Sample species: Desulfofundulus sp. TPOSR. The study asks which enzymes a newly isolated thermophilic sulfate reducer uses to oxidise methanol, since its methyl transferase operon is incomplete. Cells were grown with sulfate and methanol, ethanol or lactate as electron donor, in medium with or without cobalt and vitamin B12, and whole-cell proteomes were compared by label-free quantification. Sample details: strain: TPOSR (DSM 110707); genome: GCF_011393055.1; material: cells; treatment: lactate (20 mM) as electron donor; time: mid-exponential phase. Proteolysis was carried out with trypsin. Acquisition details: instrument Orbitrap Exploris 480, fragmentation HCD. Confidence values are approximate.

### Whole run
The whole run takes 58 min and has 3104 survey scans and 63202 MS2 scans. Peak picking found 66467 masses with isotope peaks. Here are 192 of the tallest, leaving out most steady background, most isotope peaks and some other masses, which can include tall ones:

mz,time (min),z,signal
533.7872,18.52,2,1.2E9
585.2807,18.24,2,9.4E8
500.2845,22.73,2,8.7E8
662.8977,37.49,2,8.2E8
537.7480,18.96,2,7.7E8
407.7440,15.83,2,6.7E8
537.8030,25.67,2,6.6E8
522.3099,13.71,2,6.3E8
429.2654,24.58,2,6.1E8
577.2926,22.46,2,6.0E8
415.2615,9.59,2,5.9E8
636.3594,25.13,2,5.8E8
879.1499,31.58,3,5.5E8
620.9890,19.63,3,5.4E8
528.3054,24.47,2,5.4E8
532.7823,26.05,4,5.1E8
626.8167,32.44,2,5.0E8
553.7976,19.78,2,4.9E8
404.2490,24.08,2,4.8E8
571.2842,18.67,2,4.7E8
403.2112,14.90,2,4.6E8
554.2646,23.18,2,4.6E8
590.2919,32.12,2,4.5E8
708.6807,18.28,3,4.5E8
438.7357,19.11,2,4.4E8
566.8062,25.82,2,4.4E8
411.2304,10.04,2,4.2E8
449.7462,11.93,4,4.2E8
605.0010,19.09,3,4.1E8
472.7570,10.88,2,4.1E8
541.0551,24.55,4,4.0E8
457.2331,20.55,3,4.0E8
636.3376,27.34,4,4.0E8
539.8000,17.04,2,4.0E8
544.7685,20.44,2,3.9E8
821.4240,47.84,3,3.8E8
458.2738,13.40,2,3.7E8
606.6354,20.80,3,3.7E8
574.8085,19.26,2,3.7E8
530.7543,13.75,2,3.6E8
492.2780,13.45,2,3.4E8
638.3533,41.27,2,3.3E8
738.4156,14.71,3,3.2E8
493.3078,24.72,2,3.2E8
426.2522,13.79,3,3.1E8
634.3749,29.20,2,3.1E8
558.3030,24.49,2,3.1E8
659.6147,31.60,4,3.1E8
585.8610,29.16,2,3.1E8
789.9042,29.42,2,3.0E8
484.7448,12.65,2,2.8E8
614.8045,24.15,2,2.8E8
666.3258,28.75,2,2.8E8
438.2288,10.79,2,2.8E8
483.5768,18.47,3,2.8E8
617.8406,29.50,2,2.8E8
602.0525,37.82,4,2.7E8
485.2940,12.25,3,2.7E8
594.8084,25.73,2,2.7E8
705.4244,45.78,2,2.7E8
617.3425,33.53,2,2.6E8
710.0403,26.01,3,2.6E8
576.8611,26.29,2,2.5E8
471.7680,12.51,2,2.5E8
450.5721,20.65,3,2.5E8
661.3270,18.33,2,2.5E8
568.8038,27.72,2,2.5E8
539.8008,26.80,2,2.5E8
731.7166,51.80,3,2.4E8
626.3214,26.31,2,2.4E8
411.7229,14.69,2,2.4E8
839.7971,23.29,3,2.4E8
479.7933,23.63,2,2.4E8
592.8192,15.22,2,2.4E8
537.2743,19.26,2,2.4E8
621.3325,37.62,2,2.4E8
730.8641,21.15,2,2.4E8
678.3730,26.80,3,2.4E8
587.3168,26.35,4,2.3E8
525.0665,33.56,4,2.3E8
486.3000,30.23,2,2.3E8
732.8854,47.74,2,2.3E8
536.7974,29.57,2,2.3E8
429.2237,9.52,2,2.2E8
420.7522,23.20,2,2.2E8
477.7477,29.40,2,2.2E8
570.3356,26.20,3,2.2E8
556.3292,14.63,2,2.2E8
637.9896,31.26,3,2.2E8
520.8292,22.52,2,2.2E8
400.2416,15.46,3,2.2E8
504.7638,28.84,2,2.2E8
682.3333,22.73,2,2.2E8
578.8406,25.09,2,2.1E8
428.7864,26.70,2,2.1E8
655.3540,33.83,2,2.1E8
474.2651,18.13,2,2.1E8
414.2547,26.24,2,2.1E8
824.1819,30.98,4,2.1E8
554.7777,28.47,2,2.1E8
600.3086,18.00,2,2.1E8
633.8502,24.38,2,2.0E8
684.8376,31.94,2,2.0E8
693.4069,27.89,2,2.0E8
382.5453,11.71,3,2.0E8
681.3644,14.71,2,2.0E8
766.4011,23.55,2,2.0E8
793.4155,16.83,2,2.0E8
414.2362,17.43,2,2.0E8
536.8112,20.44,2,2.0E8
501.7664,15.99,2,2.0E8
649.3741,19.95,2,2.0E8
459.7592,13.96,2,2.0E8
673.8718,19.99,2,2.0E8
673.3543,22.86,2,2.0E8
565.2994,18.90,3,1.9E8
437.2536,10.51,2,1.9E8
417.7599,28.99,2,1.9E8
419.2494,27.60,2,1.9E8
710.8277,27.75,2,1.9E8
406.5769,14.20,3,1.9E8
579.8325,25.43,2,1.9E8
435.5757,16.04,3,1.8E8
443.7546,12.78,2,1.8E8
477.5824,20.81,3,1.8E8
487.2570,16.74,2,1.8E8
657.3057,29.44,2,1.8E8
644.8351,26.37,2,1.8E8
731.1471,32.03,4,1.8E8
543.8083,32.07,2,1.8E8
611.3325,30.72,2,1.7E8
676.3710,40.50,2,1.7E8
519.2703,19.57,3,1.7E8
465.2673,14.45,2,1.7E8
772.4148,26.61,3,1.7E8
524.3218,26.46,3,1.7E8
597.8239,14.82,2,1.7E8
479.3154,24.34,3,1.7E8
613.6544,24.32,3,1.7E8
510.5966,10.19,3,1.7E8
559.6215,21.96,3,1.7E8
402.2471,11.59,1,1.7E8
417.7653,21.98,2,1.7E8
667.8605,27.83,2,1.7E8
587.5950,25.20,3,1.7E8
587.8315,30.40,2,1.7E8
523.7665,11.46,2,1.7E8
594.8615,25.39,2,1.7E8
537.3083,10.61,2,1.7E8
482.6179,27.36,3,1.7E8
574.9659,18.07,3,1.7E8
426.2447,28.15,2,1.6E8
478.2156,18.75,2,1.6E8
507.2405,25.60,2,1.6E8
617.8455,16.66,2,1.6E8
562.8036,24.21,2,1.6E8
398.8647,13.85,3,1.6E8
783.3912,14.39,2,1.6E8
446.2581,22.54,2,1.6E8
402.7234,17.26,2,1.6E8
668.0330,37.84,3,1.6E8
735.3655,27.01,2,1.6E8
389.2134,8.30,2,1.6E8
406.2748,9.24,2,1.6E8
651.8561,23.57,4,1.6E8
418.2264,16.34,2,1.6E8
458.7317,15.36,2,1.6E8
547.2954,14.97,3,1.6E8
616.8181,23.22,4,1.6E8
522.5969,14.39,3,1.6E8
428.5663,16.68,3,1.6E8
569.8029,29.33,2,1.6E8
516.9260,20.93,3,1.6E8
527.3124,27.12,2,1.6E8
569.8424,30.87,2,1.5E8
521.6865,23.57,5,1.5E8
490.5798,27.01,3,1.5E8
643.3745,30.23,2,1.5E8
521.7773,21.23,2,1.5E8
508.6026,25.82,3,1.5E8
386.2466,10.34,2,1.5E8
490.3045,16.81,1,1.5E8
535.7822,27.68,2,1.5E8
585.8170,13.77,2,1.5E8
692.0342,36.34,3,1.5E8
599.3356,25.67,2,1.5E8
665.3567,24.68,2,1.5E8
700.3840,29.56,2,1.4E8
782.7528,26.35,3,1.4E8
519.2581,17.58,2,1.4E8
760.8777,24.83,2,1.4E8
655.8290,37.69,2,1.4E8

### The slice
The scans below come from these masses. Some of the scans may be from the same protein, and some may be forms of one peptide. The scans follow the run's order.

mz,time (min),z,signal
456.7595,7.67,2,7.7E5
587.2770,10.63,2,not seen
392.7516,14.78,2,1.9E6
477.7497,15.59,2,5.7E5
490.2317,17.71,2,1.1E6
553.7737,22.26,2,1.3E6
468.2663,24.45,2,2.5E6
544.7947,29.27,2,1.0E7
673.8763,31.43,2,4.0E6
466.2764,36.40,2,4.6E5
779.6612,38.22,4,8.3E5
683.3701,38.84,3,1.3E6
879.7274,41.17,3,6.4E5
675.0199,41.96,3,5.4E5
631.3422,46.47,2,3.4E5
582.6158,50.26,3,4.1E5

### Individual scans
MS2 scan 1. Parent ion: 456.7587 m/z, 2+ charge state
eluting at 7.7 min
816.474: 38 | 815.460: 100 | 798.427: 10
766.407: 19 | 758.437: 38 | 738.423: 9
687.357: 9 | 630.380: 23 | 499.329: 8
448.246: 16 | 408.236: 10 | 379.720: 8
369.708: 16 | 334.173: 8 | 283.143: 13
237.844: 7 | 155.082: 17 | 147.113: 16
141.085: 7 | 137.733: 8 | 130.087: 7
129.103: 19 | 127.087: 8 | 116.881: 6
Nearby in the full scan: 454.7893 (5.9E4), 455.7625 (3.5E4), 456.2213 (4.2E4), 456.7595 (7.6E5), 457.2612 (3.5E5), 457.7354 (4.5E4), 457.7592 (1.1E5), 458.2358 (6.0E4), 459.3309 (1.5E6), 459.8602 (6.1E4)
Peak labels: 147.113 [y1 +K], 630.380 [y5], 758.437 [y6 +Q], 379.720 [y6++], 815.460 [y7 +G], 408.236 [y7++], 155.082 [b2 +PG], 283.143 [b3 +Q], 334.173 [b6++ +MRP], 766.407 [b7 +V], 129.103 [y1-H2O], 130.087 [y1-NH3], 798.427 [y7-NH3], 127.087 [a2], 448.246 [parent-NH3++]
Candidates, best first:
1. PGQMRPVK (0.99)
Protein: Ribonuclease PH (rph, A0A1M6IZS8, Desulfofundulus thermosubterraneus)

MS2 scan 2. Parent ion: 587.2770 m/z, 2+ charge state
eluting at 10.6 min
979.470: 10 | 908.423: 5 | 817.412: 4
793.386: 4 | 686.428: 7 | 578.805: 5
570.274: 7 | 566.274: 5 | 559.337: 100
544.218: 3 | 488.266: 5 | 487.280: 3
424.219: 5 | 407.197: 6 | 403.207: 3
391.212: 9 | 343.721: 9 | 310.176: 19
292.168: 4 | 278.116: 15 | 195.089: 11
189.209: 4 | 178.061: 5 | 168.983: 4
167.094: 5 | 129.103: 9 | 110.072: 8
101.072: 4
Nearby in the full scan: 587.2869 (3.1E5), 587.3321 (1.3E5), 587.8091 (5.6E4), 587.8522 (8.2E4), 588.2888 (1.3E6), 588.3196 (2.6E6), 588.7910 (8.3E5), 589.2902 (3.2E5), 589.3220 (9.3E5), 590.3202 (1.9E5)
Peak labels: 403.207 [y3 +NNR], 566.274 [y4 +Y], 793.386 [y6 +NI], 908.423 [y7 +D], 979.470 [y8 +A], 195.089 [b2 +GH], 167.094 [a2], 110.072 [imm H]
Candidates, best first:
1. GHADNIYNNR (0.99)
Protein: Ribonuclease H (rnhA, A0A1M6J4T1, Desulfofundulus thermosubterraneus)

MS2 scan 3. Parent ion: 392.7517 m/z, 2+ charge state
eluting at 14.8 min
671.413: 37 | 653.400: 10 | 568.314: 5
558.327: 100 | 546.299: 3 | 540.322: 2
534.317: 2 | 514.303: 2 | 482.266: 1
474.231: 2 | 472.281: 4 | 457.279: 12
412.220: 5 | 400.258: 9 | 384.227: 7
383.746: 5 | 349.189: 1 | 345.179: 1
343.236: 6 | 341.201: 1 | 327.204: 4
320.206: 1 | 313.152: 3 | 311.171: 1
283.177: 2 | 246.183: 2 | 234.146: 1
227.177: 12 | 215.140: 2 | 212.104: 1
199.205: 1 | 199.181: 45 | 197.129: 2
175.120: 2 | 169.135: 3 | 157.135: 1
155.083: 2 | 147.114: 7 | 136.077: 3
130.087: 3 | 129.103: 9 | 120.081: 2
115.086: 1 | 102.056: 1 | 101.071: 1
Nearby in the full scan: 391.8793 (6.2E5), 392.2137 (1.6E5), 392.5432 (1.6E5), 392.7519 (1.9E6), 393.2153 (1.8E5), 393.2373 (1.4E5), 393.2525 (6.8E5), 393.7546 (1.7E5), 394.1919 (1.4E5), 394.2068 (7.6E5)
Peak labels: 147.114 [y1 +K], 246.183 [y2 +V], 343.236 [y3 +P], 400.258 [y4 +G], 457.279 [y5 +G], 558.327 [y6 +T], 671.413 [y7 +L], 227.177 [b2 +IL], 129.103 [y1-H2O], 130.087 [y1-NH3], 540.322 [y6-H2O], 653.400 [y7-H2O], 327.204 [y7-H2O++], 199.181 [a2], 383.746 [parent-H2O++], 155.083 [int GP], 169.135 [int PV-CO], 197.129 [int PV], 212.104 [int GGP], 215.140 [int LT], 311.171 [int GGPV], 313.152 [int TGGP]
Candidates, best first:
1. ILTGGPVK (0.99)
Protein: MOSC domain-containing protein (SAMN02745219_00097, A0A1M6ACL8, Desulfofundulus thermosubterraneus)

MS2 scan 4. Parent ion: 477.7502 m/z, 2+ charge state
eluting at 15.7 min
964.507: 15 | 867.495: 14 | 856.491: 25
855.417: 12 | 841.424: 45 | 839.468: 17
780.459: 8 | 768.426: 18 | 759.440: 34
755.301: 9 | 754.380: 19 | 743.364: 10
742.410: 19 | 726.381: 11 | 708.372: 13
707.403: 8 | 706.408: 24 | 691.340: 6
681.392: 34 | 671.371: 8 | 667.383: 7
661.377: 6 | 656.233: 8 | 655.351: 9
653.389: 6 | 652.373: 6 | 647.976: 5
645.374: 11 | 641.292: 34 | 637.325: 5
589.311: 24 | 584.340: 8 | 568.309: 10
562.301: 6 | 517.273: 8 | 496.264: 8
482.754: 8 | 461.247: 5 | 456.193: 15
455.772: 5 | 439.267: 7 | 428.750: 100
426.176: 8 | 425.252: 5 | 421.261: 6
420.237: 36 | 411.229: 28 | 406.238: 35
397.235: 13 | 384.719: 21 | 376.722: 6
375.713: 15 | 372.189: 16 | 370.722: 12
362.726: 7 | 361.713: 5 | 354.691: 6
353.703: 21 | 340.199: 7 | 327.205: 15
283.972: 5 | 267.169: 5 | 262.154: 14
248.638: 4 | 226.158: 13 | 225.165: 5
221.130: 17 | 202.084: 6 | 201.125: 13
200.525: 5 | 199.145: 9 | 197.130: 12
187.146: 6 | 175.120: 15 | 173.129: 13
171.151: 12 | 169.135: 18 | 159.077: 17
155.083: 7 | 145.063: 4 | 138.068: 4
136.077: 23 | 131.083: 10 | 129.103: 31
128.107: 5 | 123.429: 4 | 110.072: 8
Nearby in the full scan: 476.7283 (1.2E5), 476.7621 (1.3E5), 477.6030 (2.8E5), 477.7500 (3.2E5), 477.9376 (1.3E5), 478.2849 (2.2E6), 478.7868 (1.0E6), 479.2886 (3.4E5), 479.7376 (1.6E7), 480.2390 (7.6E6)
Peak labels: 175.120 [y1 +R], 262.154 [y2 +S], 641.292 [y5 +YTD], 754.380 [y6 +I], 855.417 [y7 +T], 201.125 [b2 +VT], 173.129 [a2], 136.077 [imm Y]
Candidates, best first:
1. VTIYTDSR (0.75)
Protein: Ribonuclease H (rnhA, A0A1M6J4T1, Desulfofundulus thermosubterraneus), if the peptide is right

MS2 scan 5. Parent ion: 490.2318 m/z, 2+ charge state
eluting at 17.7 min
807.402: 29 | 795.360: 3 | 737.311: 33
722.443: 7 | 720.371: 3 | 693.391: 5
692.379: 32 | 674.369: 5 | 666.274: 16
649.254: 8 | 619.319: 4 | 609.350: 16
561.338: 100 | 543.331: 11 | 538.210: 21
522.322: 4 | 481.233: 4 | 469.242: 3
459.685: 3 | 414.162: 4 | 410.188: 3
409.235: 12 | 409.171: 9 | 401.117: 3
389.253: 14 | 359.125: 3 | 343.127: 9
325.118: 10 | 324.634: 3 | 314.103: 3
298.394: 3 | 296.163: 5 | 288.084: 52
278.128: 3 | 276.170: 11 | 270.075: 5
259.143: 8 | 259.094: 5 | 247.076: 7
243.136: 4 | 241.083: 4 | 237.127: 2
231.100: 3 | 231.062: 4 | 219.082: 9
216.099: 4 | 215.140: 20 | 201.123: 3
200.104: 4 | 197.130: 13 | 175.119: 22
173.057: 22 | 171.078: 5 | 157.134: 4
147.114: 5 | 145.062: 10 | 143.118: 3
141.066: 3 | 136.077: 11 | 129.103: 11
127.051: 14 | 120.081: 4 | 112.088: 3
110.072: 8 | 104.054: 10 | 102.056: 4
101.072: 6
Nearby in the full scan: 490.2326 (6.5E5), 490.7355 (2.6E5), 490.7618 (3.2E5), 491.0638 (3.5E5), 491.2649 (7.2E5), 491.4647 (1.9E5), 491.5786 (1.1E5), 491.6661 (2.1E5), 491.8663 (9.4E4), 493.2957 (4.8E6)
Peak labels: 175.119 [y1 +R], 276.170 [y2 +T], 389.253 [y3 +L], 561.338 [y5 +AT], 692.379 [y6 +M], 807.402 [y7 +D], 173.057 [b2 +GD], 288.084 [b3 +D], 259.143 [y2-NH3], 543.331 [y5-H2O], 674.369 [y6-H2O], 270.075 [b3-H2O], 401.117 [b4-H2O], 145.062 [a2], 197.130 [int TL-H2O], 215.140 [int TL], 219.082 [int DM-CO], 231.062 [int DD], 247.076 [int DM], 104.054 [imm M], 112.088 [imm R-NH3]
Candidates, best first:
1. GDDMATLTR (0.99)
Protein: Hydrophobic/amphiphilic exporter-1, HAE1 family (SAMN02745219_02166, A0A1M6I0K6, Desulfofundulus thermosubterraneus)

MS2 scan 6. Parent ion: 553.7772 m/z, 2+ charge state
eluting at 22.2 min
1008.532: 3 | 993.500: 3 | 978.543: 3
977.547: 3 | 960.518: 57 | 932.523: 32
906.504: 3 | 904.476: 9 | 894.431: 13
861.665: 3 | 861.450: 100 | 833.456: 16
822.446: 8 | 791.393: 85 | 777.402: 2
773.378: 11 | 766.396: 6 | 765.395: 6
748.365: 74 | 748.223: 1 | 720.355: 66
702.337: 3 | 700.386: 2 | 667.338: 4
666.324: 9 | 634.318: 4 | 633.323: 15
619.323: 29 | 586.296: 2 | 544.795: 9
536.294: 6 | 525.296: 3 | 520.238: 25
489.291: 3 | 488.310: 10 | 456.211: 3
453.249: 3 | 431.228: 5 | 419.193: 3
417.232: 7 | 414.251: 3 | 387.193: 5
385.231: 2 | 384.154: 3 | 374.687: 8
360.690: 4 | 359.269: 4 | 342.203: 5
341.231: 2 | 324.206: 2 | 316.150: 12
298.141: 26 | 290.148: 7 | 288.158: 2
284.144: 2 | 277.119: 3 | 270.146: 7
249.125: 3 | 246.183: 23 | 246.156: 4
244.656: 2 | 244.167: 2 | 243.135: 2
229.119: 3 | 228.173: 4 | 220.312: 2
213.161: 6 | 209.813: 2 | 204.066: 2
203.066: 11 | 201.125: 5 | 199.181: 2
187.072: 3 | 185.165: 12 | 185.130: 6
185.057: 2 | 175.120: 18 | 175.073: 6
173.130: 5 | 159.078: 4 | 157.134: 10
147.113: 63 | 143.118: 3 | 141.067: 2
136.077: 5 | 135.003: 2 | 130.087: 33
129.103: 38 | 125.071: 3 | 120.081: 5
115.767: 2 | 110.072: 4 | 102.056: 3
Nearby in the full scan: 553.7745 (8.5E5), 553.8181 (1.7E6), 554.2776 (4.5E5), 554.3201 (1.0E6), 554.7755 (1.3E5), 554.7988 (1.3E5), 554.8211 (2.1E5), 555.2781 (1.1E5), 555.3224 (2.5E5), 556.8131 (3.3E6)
Peak labels: 175.120 [y1 +R], 290.148 [y2 +D], 419.193 [y3 +E], 520.238 [y4 +T], 633.323 [y5 +I], 720.355 [y6 +S], 791.393 [y7 +A], 904.476 [y8 +I], 203.066 [b2 +DS], 316.150 [b3 +I], 387.193 [b4 +A], 702.337 [y6-H2O], 773.378 [y7-H2O], 185.057 [b2-H2O], 298.141 [b3-H2O], 456.211 [b5-H2O], 175.073 [a2], 288.158 [a3], 102.056 [imm E]
Candidates, best first:
1. DSIASITEDR (0.90)
Protein: L-lactate permease (SAMN02745219_00334, A0A1M6B7A5, Desulfofundulus thermosubterraneus)
Probable second peptide in the scan: ALRYDELVK [z=2] - 147.113 [y1], 185.130 [b2], 246.183 [y2], 341.231 [b3], 359.269 [y3], 488.310 [y4], 619.323 [b5], 748.365 [b6], 766.396 [y6], 861.450 [b7], 960.518 [b8]

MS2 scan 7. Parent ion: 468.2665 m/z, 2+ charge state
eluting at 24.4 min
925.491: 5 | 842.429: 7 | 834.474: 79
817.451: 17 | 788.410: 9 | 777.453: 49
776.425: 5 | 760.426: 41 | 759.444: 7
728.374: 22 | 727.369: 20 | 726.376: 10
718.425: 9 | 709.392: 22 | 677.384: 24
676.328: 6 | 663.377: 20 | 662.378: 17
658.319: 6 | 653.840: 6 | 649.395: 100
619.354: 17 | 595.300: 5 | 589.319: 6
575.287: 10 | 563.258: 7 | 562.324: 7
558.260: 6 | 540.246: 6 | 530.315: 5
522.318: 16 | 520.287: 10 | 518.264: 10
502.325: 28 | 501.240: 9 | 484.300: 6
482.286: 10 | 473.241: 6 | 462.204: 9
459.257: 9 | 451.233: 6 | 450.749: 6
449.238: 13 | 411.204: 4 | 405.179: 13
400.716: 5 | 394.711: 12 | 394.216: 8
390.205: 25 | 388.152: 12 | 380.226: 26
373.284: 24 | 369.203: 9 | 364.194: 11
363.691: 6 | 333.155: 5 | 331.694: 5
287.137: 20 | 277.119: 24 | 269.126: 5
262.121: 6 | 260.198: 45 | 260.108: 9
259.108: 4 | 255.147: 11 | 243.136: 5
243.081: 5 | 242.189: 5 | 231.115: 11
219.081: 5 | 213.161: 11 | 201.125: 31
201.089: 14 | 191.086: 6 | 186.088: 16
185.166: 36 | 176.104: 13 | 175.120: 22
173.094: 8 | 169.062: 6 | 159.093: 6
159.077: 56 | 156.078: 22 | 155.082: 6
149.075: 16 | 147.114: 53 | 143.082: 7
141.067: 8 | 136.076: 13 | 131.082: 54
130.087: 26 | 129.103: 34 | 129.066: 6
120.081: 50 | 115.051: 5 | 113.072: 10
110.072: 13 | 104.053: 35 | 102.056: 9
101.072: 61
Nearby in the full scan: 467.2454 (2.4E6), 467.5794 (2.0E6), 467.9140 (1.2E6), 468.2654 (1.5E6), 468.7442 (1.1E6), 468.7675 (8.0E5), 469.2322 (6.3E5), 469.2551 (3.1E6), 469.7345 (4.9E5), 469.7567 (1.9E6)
Peak labels: 147.114 [y1 +K], 260.198 [y2 +I], 373.284 [y3 +I], 502.325 [y4 +E], 649.395 [y5 +F], 777.453 [y6 +Q], 834.474 [y7 +G], 159.077 [b2 +TG], 287.137 [b3 +Q], 676.328 [b6 +FEI], 129.103 [y1-H2O], 130.087 [y1-NH3], 242.189 [y2-H2O], 759.444 [y6-H2O], 760.426 [y6-NH3], 380.226 [y6-H2O++], 817.451 [y7-NH3], 141.067 [b2-H2O], 269.126 [b3-H2O], 658.319 [b6-H2O], 131.082 [a2], 459.257 [parent-H2O++], 186.088 [int GQ], 243.136 [int EI], 259.108 [int FE-H2O], 277.119 [int FE], 333.155 [int GQF], 390.205 [int FEI], 405.179 [int QFE], 462.204 [int GQFE], 518.264 [int QFEI], 101.072 [imm Q], 102.056 [imm E], 120.081 [imm F]
Candidates, best first:
1. TGQFEIIK (0.99)
Protein: L-lactate permease (SAMN02745219_00334, A0A1M6B7A5, Desulfofundulus thermosubterraneus)

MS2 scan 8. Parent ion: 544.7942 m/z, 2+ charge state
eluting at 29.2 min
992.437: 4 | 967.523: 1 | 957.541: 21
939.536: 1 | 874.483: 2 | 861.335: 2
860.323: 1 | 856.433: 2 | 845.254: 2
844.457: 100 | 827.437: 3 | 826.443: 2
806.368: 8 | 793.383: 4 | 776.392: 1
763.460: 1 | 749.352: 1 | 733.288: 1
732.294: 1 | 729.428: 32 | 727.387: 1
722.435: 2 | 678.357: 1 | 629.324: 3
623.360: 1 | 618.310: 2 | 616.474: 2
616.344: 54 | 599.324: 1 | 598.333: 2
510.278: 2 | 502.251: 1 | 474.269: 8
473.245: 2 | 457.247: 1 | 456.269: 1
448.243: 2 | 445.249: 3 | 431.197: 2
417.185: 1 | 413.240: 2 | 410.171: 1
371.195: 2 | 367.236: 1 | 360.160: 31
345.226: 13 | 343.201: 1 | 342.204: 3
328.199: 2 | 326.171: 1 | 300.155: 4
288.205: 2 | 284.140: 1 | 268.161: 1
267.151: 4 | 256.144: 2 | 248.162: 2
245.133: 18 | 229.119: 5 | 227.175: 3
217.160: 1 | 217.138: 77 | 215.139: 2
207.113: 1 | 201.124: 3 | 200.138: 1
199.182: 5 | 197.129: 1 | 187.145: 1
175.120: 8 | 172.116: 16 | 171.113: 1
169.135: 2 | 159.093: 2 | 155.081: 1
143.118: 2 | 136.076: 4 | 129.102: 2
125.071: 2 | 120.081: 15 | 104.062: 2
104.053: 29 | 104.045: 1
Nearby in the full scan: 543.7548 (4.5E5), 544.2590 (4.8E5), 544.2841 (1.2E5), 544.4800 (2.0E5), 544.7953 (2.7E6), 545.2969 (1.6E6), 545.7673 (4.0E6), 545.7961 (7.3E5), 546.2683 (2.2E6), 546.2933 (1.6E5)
Peak labels: 175.120 [y1 +R], 288.205 [y2 +I], 345.226 [y3 +G], 474.269 [y4 +E], 616.344 [y6 +AA], 729.428 [y7 +L], 844.457 [y8 +D], 957.541 [y9 +L], 245.133 [b2 +ML], 360.160 [b3 +D], 473.245 [b4 +L], 328.199 [y3-NH3], 457.247 [y4-NH3], 598.333 [y6-H2O], 826.443 [y8-H2O], 827.437 [y8-NH3], 939.536 [y9-H2O], 217.138 [a2], 445.249 [a4], 143.118 [int GI-CO], 171.113 [int GI], 201.124 [int LD-CO], 229.119 [int LD], 300.155 [int DLA], 342.204 [int LDL], 371.195 [int DLAA], 413.240 [int LDLA], 104.053 [imm M]
Candidates, best first:
1. MLDLAAEGIR (0.99)
Protein: Ribonuclease PH (rph, A0A1M6IZS8, Desulfofundulus thermosubterraneus)

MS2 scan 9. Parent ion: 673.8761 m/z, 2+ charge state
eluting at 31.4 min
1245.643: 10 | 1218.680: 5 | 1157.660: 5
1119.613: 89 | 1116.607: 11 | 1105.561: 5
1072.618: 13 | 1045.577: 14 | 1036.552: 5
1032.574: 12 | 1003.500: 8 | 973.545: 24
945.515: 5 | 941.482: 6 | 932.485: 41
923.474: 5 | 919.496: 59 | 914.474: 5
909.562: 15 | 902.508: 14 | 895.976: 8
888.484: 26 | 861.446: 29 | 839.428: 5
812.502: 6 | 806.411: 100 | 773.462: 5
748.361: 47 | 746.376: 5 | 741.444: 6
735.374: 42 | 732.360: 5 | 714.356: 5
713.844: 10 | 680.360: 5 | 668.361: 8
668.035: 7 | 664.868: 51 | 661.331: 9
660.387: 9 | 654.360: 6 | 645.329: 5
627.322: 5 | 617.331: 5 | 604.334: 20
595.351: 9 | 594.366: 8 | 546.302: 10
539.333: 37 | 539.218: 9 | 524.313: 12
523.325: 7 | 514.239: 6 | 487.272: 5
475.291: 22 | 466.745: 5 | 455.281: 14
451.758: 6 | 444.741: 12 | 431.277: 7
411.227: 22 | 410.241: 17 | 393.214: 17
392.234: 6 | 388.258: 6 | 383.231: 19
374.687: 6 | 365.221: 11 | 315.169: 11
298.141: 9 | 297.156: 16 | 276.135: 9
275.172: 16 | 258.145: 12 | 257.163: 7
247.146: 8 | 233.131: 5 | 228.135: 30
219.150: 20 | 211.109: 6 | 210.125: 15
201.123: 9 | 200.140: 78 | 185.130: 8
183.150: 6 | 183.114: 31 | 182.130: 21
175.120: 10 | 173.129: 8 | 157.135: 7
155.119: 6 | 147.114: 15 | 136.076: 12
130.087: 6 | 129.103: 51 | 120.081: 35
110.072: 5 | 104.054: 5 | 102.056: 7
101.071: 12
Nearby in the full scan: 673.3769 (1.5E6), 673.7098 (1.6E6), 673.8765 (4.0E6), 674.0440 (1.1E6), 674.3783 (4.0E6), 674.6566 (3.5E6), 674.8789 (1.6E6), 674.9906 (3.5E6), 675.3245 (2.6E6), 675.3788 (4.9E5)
Peak labels: 147.114 [y1 +K], 275.172 [y2 +Q], 388.258 [y3 +I], 475.291 [y4 +S], 604.334 [y5 +E], 735.374 [y6 +M], 806.411 [y7 +A], 919.496 [y8 +L], 1032.574 [y9 +L], 1119.613 [y10 +S], 1218.680 [y11 +V], 228.135 [b2 +QV], 315.169 [b3 +S], 129.103 [y1-H2O], 130.087 [y1-NH3], 257.163 [y2-H2O], 258.145 [y2-NH3], 210.125 [b2-H2O], 211.109 [b2-NH3], 297.156 [b3-H2O], 298.141 [b3-NH3], 410.241 [b4-H2O], 411.227 [b4-NH3], 523.325 [b5-H2O], 524.313 [b5-NH3], 594.366 [b6-H2O], 595.351 [b6-NH3], 941.482 [b9-H2O], 101.071 [a1], 200.140 [a2], 664.868 [parent-H2O++], 157.135 [int LA-CO], 173.129 [int SL-CO], 183.114 [int SL-H2O], 185.130 [int LA], 201.123 [int SL], 102.056 [imm E], 104.054 [imm M]
Candidates, best first:
1. QVSLLAMESIQK (0.99)
Protein: MOSC domain-containing protein (SAMN02745219_00097, A0A1M6ACL8, Desulfofundulus thermosubterraneus)

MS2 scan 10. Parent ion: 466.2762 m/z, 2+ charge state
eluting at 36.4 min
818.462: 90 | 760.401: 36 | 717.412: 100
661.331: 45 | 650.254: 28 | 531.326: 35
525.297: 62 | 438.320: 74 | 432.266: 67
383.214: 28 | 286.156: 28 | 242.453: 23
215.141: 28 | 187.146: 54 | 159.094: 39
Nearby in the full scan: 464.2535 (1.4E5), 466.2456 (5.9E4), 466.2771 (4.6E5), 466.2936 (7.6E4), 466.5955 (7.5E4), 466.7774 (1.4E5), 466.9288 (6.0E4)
Peak labels: 432.266 [y3 +WVK], 531.326 [y4 +V], 717.412 [y5 +W], 818.462 [y6 +T], 215.141 [b2 +IT], 383.214 [b3-H2O], 187.146 [a2], 286.156 [int WV], 159.094 [imm W]
Candidates, best first:
1. ITWVWVK (0.90)
Protein: Ribonuclease H (rnhA, A0A1M6J4T1, Desulfofundulus thermosubterraneus)

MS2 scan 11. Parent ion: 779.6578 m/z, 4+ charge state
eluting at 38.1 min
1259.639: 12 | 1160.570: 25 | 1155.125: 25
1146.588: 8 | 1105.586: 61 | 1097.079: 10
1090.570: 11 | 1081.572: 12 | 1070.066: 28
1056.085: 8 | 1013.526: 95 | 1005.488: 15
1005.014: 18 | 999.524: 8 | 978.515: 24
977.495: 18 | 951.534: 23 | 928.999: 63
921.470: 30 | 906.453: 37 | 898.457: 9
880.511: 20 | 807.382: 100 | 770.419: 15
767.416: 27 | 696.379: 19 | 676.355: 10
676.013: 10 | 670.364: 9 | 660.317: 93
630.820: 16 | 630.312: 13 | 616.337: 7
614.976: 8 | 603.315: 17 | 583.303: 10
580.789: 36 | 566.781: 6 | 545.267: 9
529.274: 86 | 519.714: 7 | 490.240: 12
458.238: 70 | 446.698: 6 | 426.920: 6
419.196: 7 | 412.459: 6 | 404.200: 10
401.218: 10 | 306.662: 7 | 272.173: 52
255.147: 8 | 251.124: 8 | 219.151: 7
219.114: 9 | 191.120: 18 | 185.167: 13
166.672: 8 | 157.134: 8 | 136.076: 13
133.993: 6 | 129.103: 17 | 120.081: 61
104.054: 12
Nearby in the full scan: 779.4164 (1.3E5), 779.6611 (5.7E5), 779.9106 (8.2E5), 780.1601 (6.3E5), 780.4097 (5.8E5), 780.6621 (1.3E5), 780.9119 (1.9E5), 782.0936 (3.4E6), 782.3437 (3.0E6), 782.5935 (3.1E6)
Peak labels: no ion series assigned
Candidates, best first: unassigned

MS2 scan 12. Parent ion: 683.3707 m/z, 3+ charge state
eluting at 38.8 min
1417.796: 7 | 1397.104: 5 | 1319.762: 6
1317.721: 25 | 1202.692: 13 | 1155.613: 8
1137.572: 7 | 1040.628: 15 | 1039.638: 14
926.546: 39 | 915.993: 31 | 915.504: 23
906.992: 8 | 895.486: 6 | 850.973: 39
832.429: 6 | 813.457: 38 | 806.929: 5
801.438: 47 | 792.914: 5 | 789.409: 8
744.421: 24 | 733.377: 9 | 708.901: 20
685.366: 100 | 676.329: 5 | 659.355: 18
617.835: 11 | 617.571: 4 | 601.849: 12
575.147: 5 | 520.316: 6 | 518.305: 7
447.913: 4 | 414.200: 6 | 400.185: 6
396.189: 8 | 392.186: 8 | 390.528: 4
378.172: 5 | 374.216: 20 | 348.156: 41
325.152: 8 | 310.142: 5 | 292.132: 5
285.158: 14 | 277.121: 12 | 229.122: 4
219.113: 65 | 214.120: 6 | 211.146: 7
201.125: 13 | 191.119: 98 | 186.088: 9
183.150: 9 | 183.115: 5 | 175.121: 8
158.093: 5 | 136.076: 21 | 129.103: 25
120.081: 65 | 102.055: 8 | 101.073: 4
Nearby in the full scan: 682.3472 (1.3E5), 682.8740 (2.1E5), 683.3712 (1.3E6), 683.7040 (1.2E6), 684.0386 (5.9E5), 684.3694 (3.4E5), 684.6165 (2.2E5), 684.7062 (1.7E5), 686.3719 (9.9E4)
Peak labels: 175.121 [y1 +R], 374.216 [y3 +QA], 685.366 [y6 +PVD], 813.457 [y7 +K], 926.546 [y8 +L], 1039.638 [y9 +L], 520.316 [y9++], 1202.692 [y10 +Y], 601.849 [y10++], 1317.721 [y11 +D], 659.355 [y11++], 708.901 [y12++ +V], 744.421 [y13++ +A], 801.438 [y14++ +N], 850.973 [y15++ +V], 915.504 [y16++ +E], 219.113 [b2 +AF], 348.156 [b3 +E], 158.093 [y1-NH3], 792.914 [y14-NH3++], 906.992 [y16-NH3++], 191.119 [a2], 186.088 [int NA], 214.120 [int VN], 277.121 [int FE], 285.158 [int VNA], 392.186 [int DYL], 400.185 [int NAVD], 414.200 [int EVNA], 101.073 [imm Q], 102.055 [imm E], 120.081 [imm F], 136.076 [imm Y]
Candidates, best first:
1. AFEVNAVDYLLKPVDQAR (0.99)
Protein: Stage 0 sporulation protein A homolog (SAMN02745219_00214, A0A1M6ANN2, Desulfofundulus thermosubterraneus)

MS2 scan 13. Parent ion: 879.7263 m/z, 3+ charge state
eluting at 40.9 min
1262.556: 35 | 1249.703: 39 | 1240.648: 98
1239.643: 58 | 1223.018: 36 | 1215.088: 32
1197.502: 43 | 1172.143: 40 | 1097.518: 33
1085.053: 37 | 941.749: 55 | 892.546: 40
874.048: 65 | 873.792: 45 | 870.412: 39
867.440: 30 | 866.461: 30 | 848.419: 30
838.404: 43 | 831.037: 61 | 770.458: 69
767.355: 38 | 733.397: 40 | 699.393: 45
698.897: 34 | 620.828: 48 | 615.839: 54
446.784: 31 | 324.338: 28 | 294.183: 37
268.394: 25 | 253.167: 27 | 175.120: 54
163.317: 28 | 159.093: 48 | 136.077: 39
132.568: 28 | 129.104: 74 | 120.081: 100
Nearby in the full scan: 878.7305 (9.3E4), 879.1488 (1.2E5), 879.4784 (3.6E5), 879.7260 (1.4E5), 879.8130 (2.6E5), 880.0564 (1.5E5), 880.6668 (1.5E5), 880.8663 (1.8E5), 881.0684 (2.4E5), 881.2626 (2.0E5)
Peak labels: no ion series assigned
Candidates, best first: unidentified

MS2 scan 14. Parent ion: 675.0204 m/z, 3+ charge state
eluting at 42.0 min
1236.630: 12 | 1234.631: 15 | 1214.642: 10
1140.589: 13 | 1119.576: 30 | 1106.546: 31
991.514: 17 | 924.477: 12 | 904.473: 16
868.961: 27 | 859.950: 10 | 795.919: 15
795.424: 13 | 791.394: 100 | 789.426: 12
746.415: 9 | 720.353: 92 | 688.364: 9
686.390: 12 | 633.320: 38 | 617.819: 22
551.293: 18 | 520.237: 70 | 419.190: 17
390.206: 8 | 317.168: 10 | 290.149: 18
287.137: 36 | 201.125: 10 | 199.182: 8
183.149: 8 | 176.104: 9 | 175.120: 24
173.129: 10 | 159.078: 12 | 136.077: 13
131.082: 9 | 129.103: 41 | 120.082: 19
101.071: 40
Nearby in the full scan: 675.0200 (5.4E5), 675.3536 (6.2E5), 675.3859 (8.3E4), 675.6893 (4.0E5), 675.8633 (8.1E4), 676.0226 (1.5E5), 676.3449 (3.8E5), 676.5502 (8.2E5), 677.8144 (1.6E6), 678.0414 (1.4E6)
Relative to scan 6, this peptide measures about 916.50 Da heavier. Recurring here: scan 6's y1, y2, y3, y4, y5, y6, y7 and y8. Moved by the same mass: scan 6's b2 to 1119.576 (b10 here).
Peak labels: 175.120 [y1 +R], 290.149 [y2 +D], 419.190 [y3 +E], 520.237 [y4 +T], 633.320 [y5 +I], 317.168 [y5++], 720.353 [y6 +S], 791.394 [y7 +A], 904.473 [y8 +I], 991.514 [y9 +S], 1106.546 [y10 +D], 1234.631 [y11 +K], 617.819 [y11++], 795.424 [y14++ +EII], 868.961 [y15++ +F], 159.078 [b2 +TG], 287.137 [b3 +Q], 789.426 [b7], 1119.576 [b10 +KDS], 859.950 [y15-H2O++], 924.477 [y16-NH3++], 551.293 [b10-H2O++], 1214.642 [b11-H2O], 131.082 [a2], 173.129 [int SI-CO], 201.125 [int SI], 390.206 [int FEI], 101.071 [imm Q], 120.082 [imm F], 795.919 [y14++ isotope]
Candidates, best first:
1. TGQFEIIKDSIASITEDR (0.99)
Protein: L-lactate permease (SAMN02745219_00334, A0A1M6B7A5, Desulfofundulus thermosubterraneus)

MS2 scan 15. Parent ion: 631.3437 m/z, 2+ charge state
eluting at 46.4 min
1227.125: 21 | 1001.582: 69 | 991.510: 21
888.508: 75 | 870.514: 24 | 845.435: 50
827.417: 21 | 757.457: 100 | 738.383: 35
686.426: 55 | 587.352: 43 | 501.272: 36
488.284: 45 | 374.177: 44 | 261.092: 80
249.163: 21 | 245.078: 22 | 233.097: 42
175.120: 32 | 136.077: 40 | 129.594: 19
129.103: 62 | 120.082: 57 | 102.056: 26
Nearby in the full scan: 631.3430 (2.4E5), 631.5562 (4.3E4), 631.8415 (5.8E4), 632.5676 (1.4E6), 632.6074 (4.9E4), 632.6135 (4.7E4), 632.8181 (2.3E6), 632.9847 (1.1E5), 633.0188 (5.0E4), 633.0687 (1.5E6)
Peak labels: 175.120 [y1 +R], 587.352 [y5], 686.426 [y6 +V], 757.457 [y7 +A], 888.508 [y8 +M], 1001.582 [y9 +L], 261.092 [b2 +ME], 374.177 [b3 +L], 233.097 [a2], 102.056 [imm E]
Candidates, best first:
1. MELMAVIEGLR (0.90)
Protein: Ribonuclease H (rnhA, A0A1M6J4T1, Desulfofundulus thermosubterraneus)

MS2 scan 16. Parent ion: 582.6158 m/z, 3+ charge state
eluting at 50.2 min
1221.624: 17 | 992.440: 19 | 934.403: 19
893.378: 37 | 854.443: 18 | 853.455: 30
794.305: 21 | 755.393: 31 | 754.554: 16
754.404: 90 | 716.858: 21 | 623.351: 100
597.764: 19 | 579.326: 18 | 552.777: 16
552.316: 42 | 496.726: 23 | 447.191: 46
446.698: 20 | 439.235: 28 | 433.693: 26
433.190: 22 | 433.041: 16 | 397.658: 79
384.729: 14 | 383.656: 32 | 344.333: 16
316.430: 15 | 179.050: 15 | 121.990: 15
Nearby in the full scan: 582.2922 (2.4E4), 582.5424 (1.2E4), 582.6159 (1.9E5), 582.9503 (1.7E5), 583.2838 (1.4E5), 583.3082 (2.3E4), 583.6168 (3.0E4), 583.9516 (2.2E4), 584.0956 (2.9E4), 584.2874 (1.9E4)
Peak labels: no ion series assigned
Candidates, best first: none found

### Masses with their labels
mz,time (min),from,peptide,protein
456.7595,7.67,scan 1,PGQMRPVK,rph
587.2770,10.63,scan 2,GHADNIYNNR,rnhA
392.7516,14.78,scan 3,ILTGGPVK,MOSC domain-containing protein (A0A1M6ACL8)
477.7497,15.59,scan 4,VTIYTDSR (uncertain),"rnhA, if the peptide is right"
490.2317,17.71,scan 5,GDDMATLTR,"Hydrophobic/amphiphilic exporter-1, HAE1 family (A0A1M6I0K6)"
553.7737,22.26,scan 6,DSIASITEDR,L-lactate permease (A0A1M6B7A5)
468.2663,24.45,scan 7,TGQFEIIK,L-lactate permease (A0A1M6B7A5)
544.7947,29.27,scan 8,MLDLAAEGIR,rph
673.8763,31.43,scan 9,QVSLLAMESIQK,MOSC domain-containing protein (A0A1M6ACL8)
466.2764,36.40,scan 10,ITWVWVK,rnhA
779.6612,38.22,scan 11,unlabelled,-
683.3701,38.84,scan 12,AFEVNAVDYLLKPVDQAR,Stage 0 sporulation protein A homolog (A0A1M6ANN2)
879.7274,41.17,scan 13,unlabelled,-
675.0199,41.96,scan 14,TGQFEIIKDSIASITEDR,L-lactate permease (A0A1M6B7A5)
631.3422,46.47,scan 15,MELMAVIEGLR,rnhA
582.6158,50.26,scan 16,unlabelled,-

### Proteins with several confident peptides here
- Scans 1 and 8: 2 peptides of Ribonuclease PH (rph, A0A1M6IZS8, Desulfofundulus thermosubterraneus). These scans cover residues 9-16 and 216-225 of its 261 residues.
- Scans 2, 10 and 15: 3 peptides of Ribonuclease H (rnhA, A0A1M6J4T1, Desulfofundulus thermosubterraneus). These scans cover residues 49-59 and 119-135 of its 157 residues. Scan 4 may belong here too.
- Scans 3 and 9: 2 peptides of MOSC domain-containing protein (SAMN02745219_00097, A0A1M6ACL8, Desulfofundulus thermosubterraneus). These scans cover residues 43-54 and 128-135 of its 151 residues.
- Scans 6, 7 and 14: 3 peptides of L-lactate permease (SAMN02745219_00334, A0A1M6B7A5, Desulfofundulus thermosubterraneus). These scans cover residues 96-113 of its 586 residues.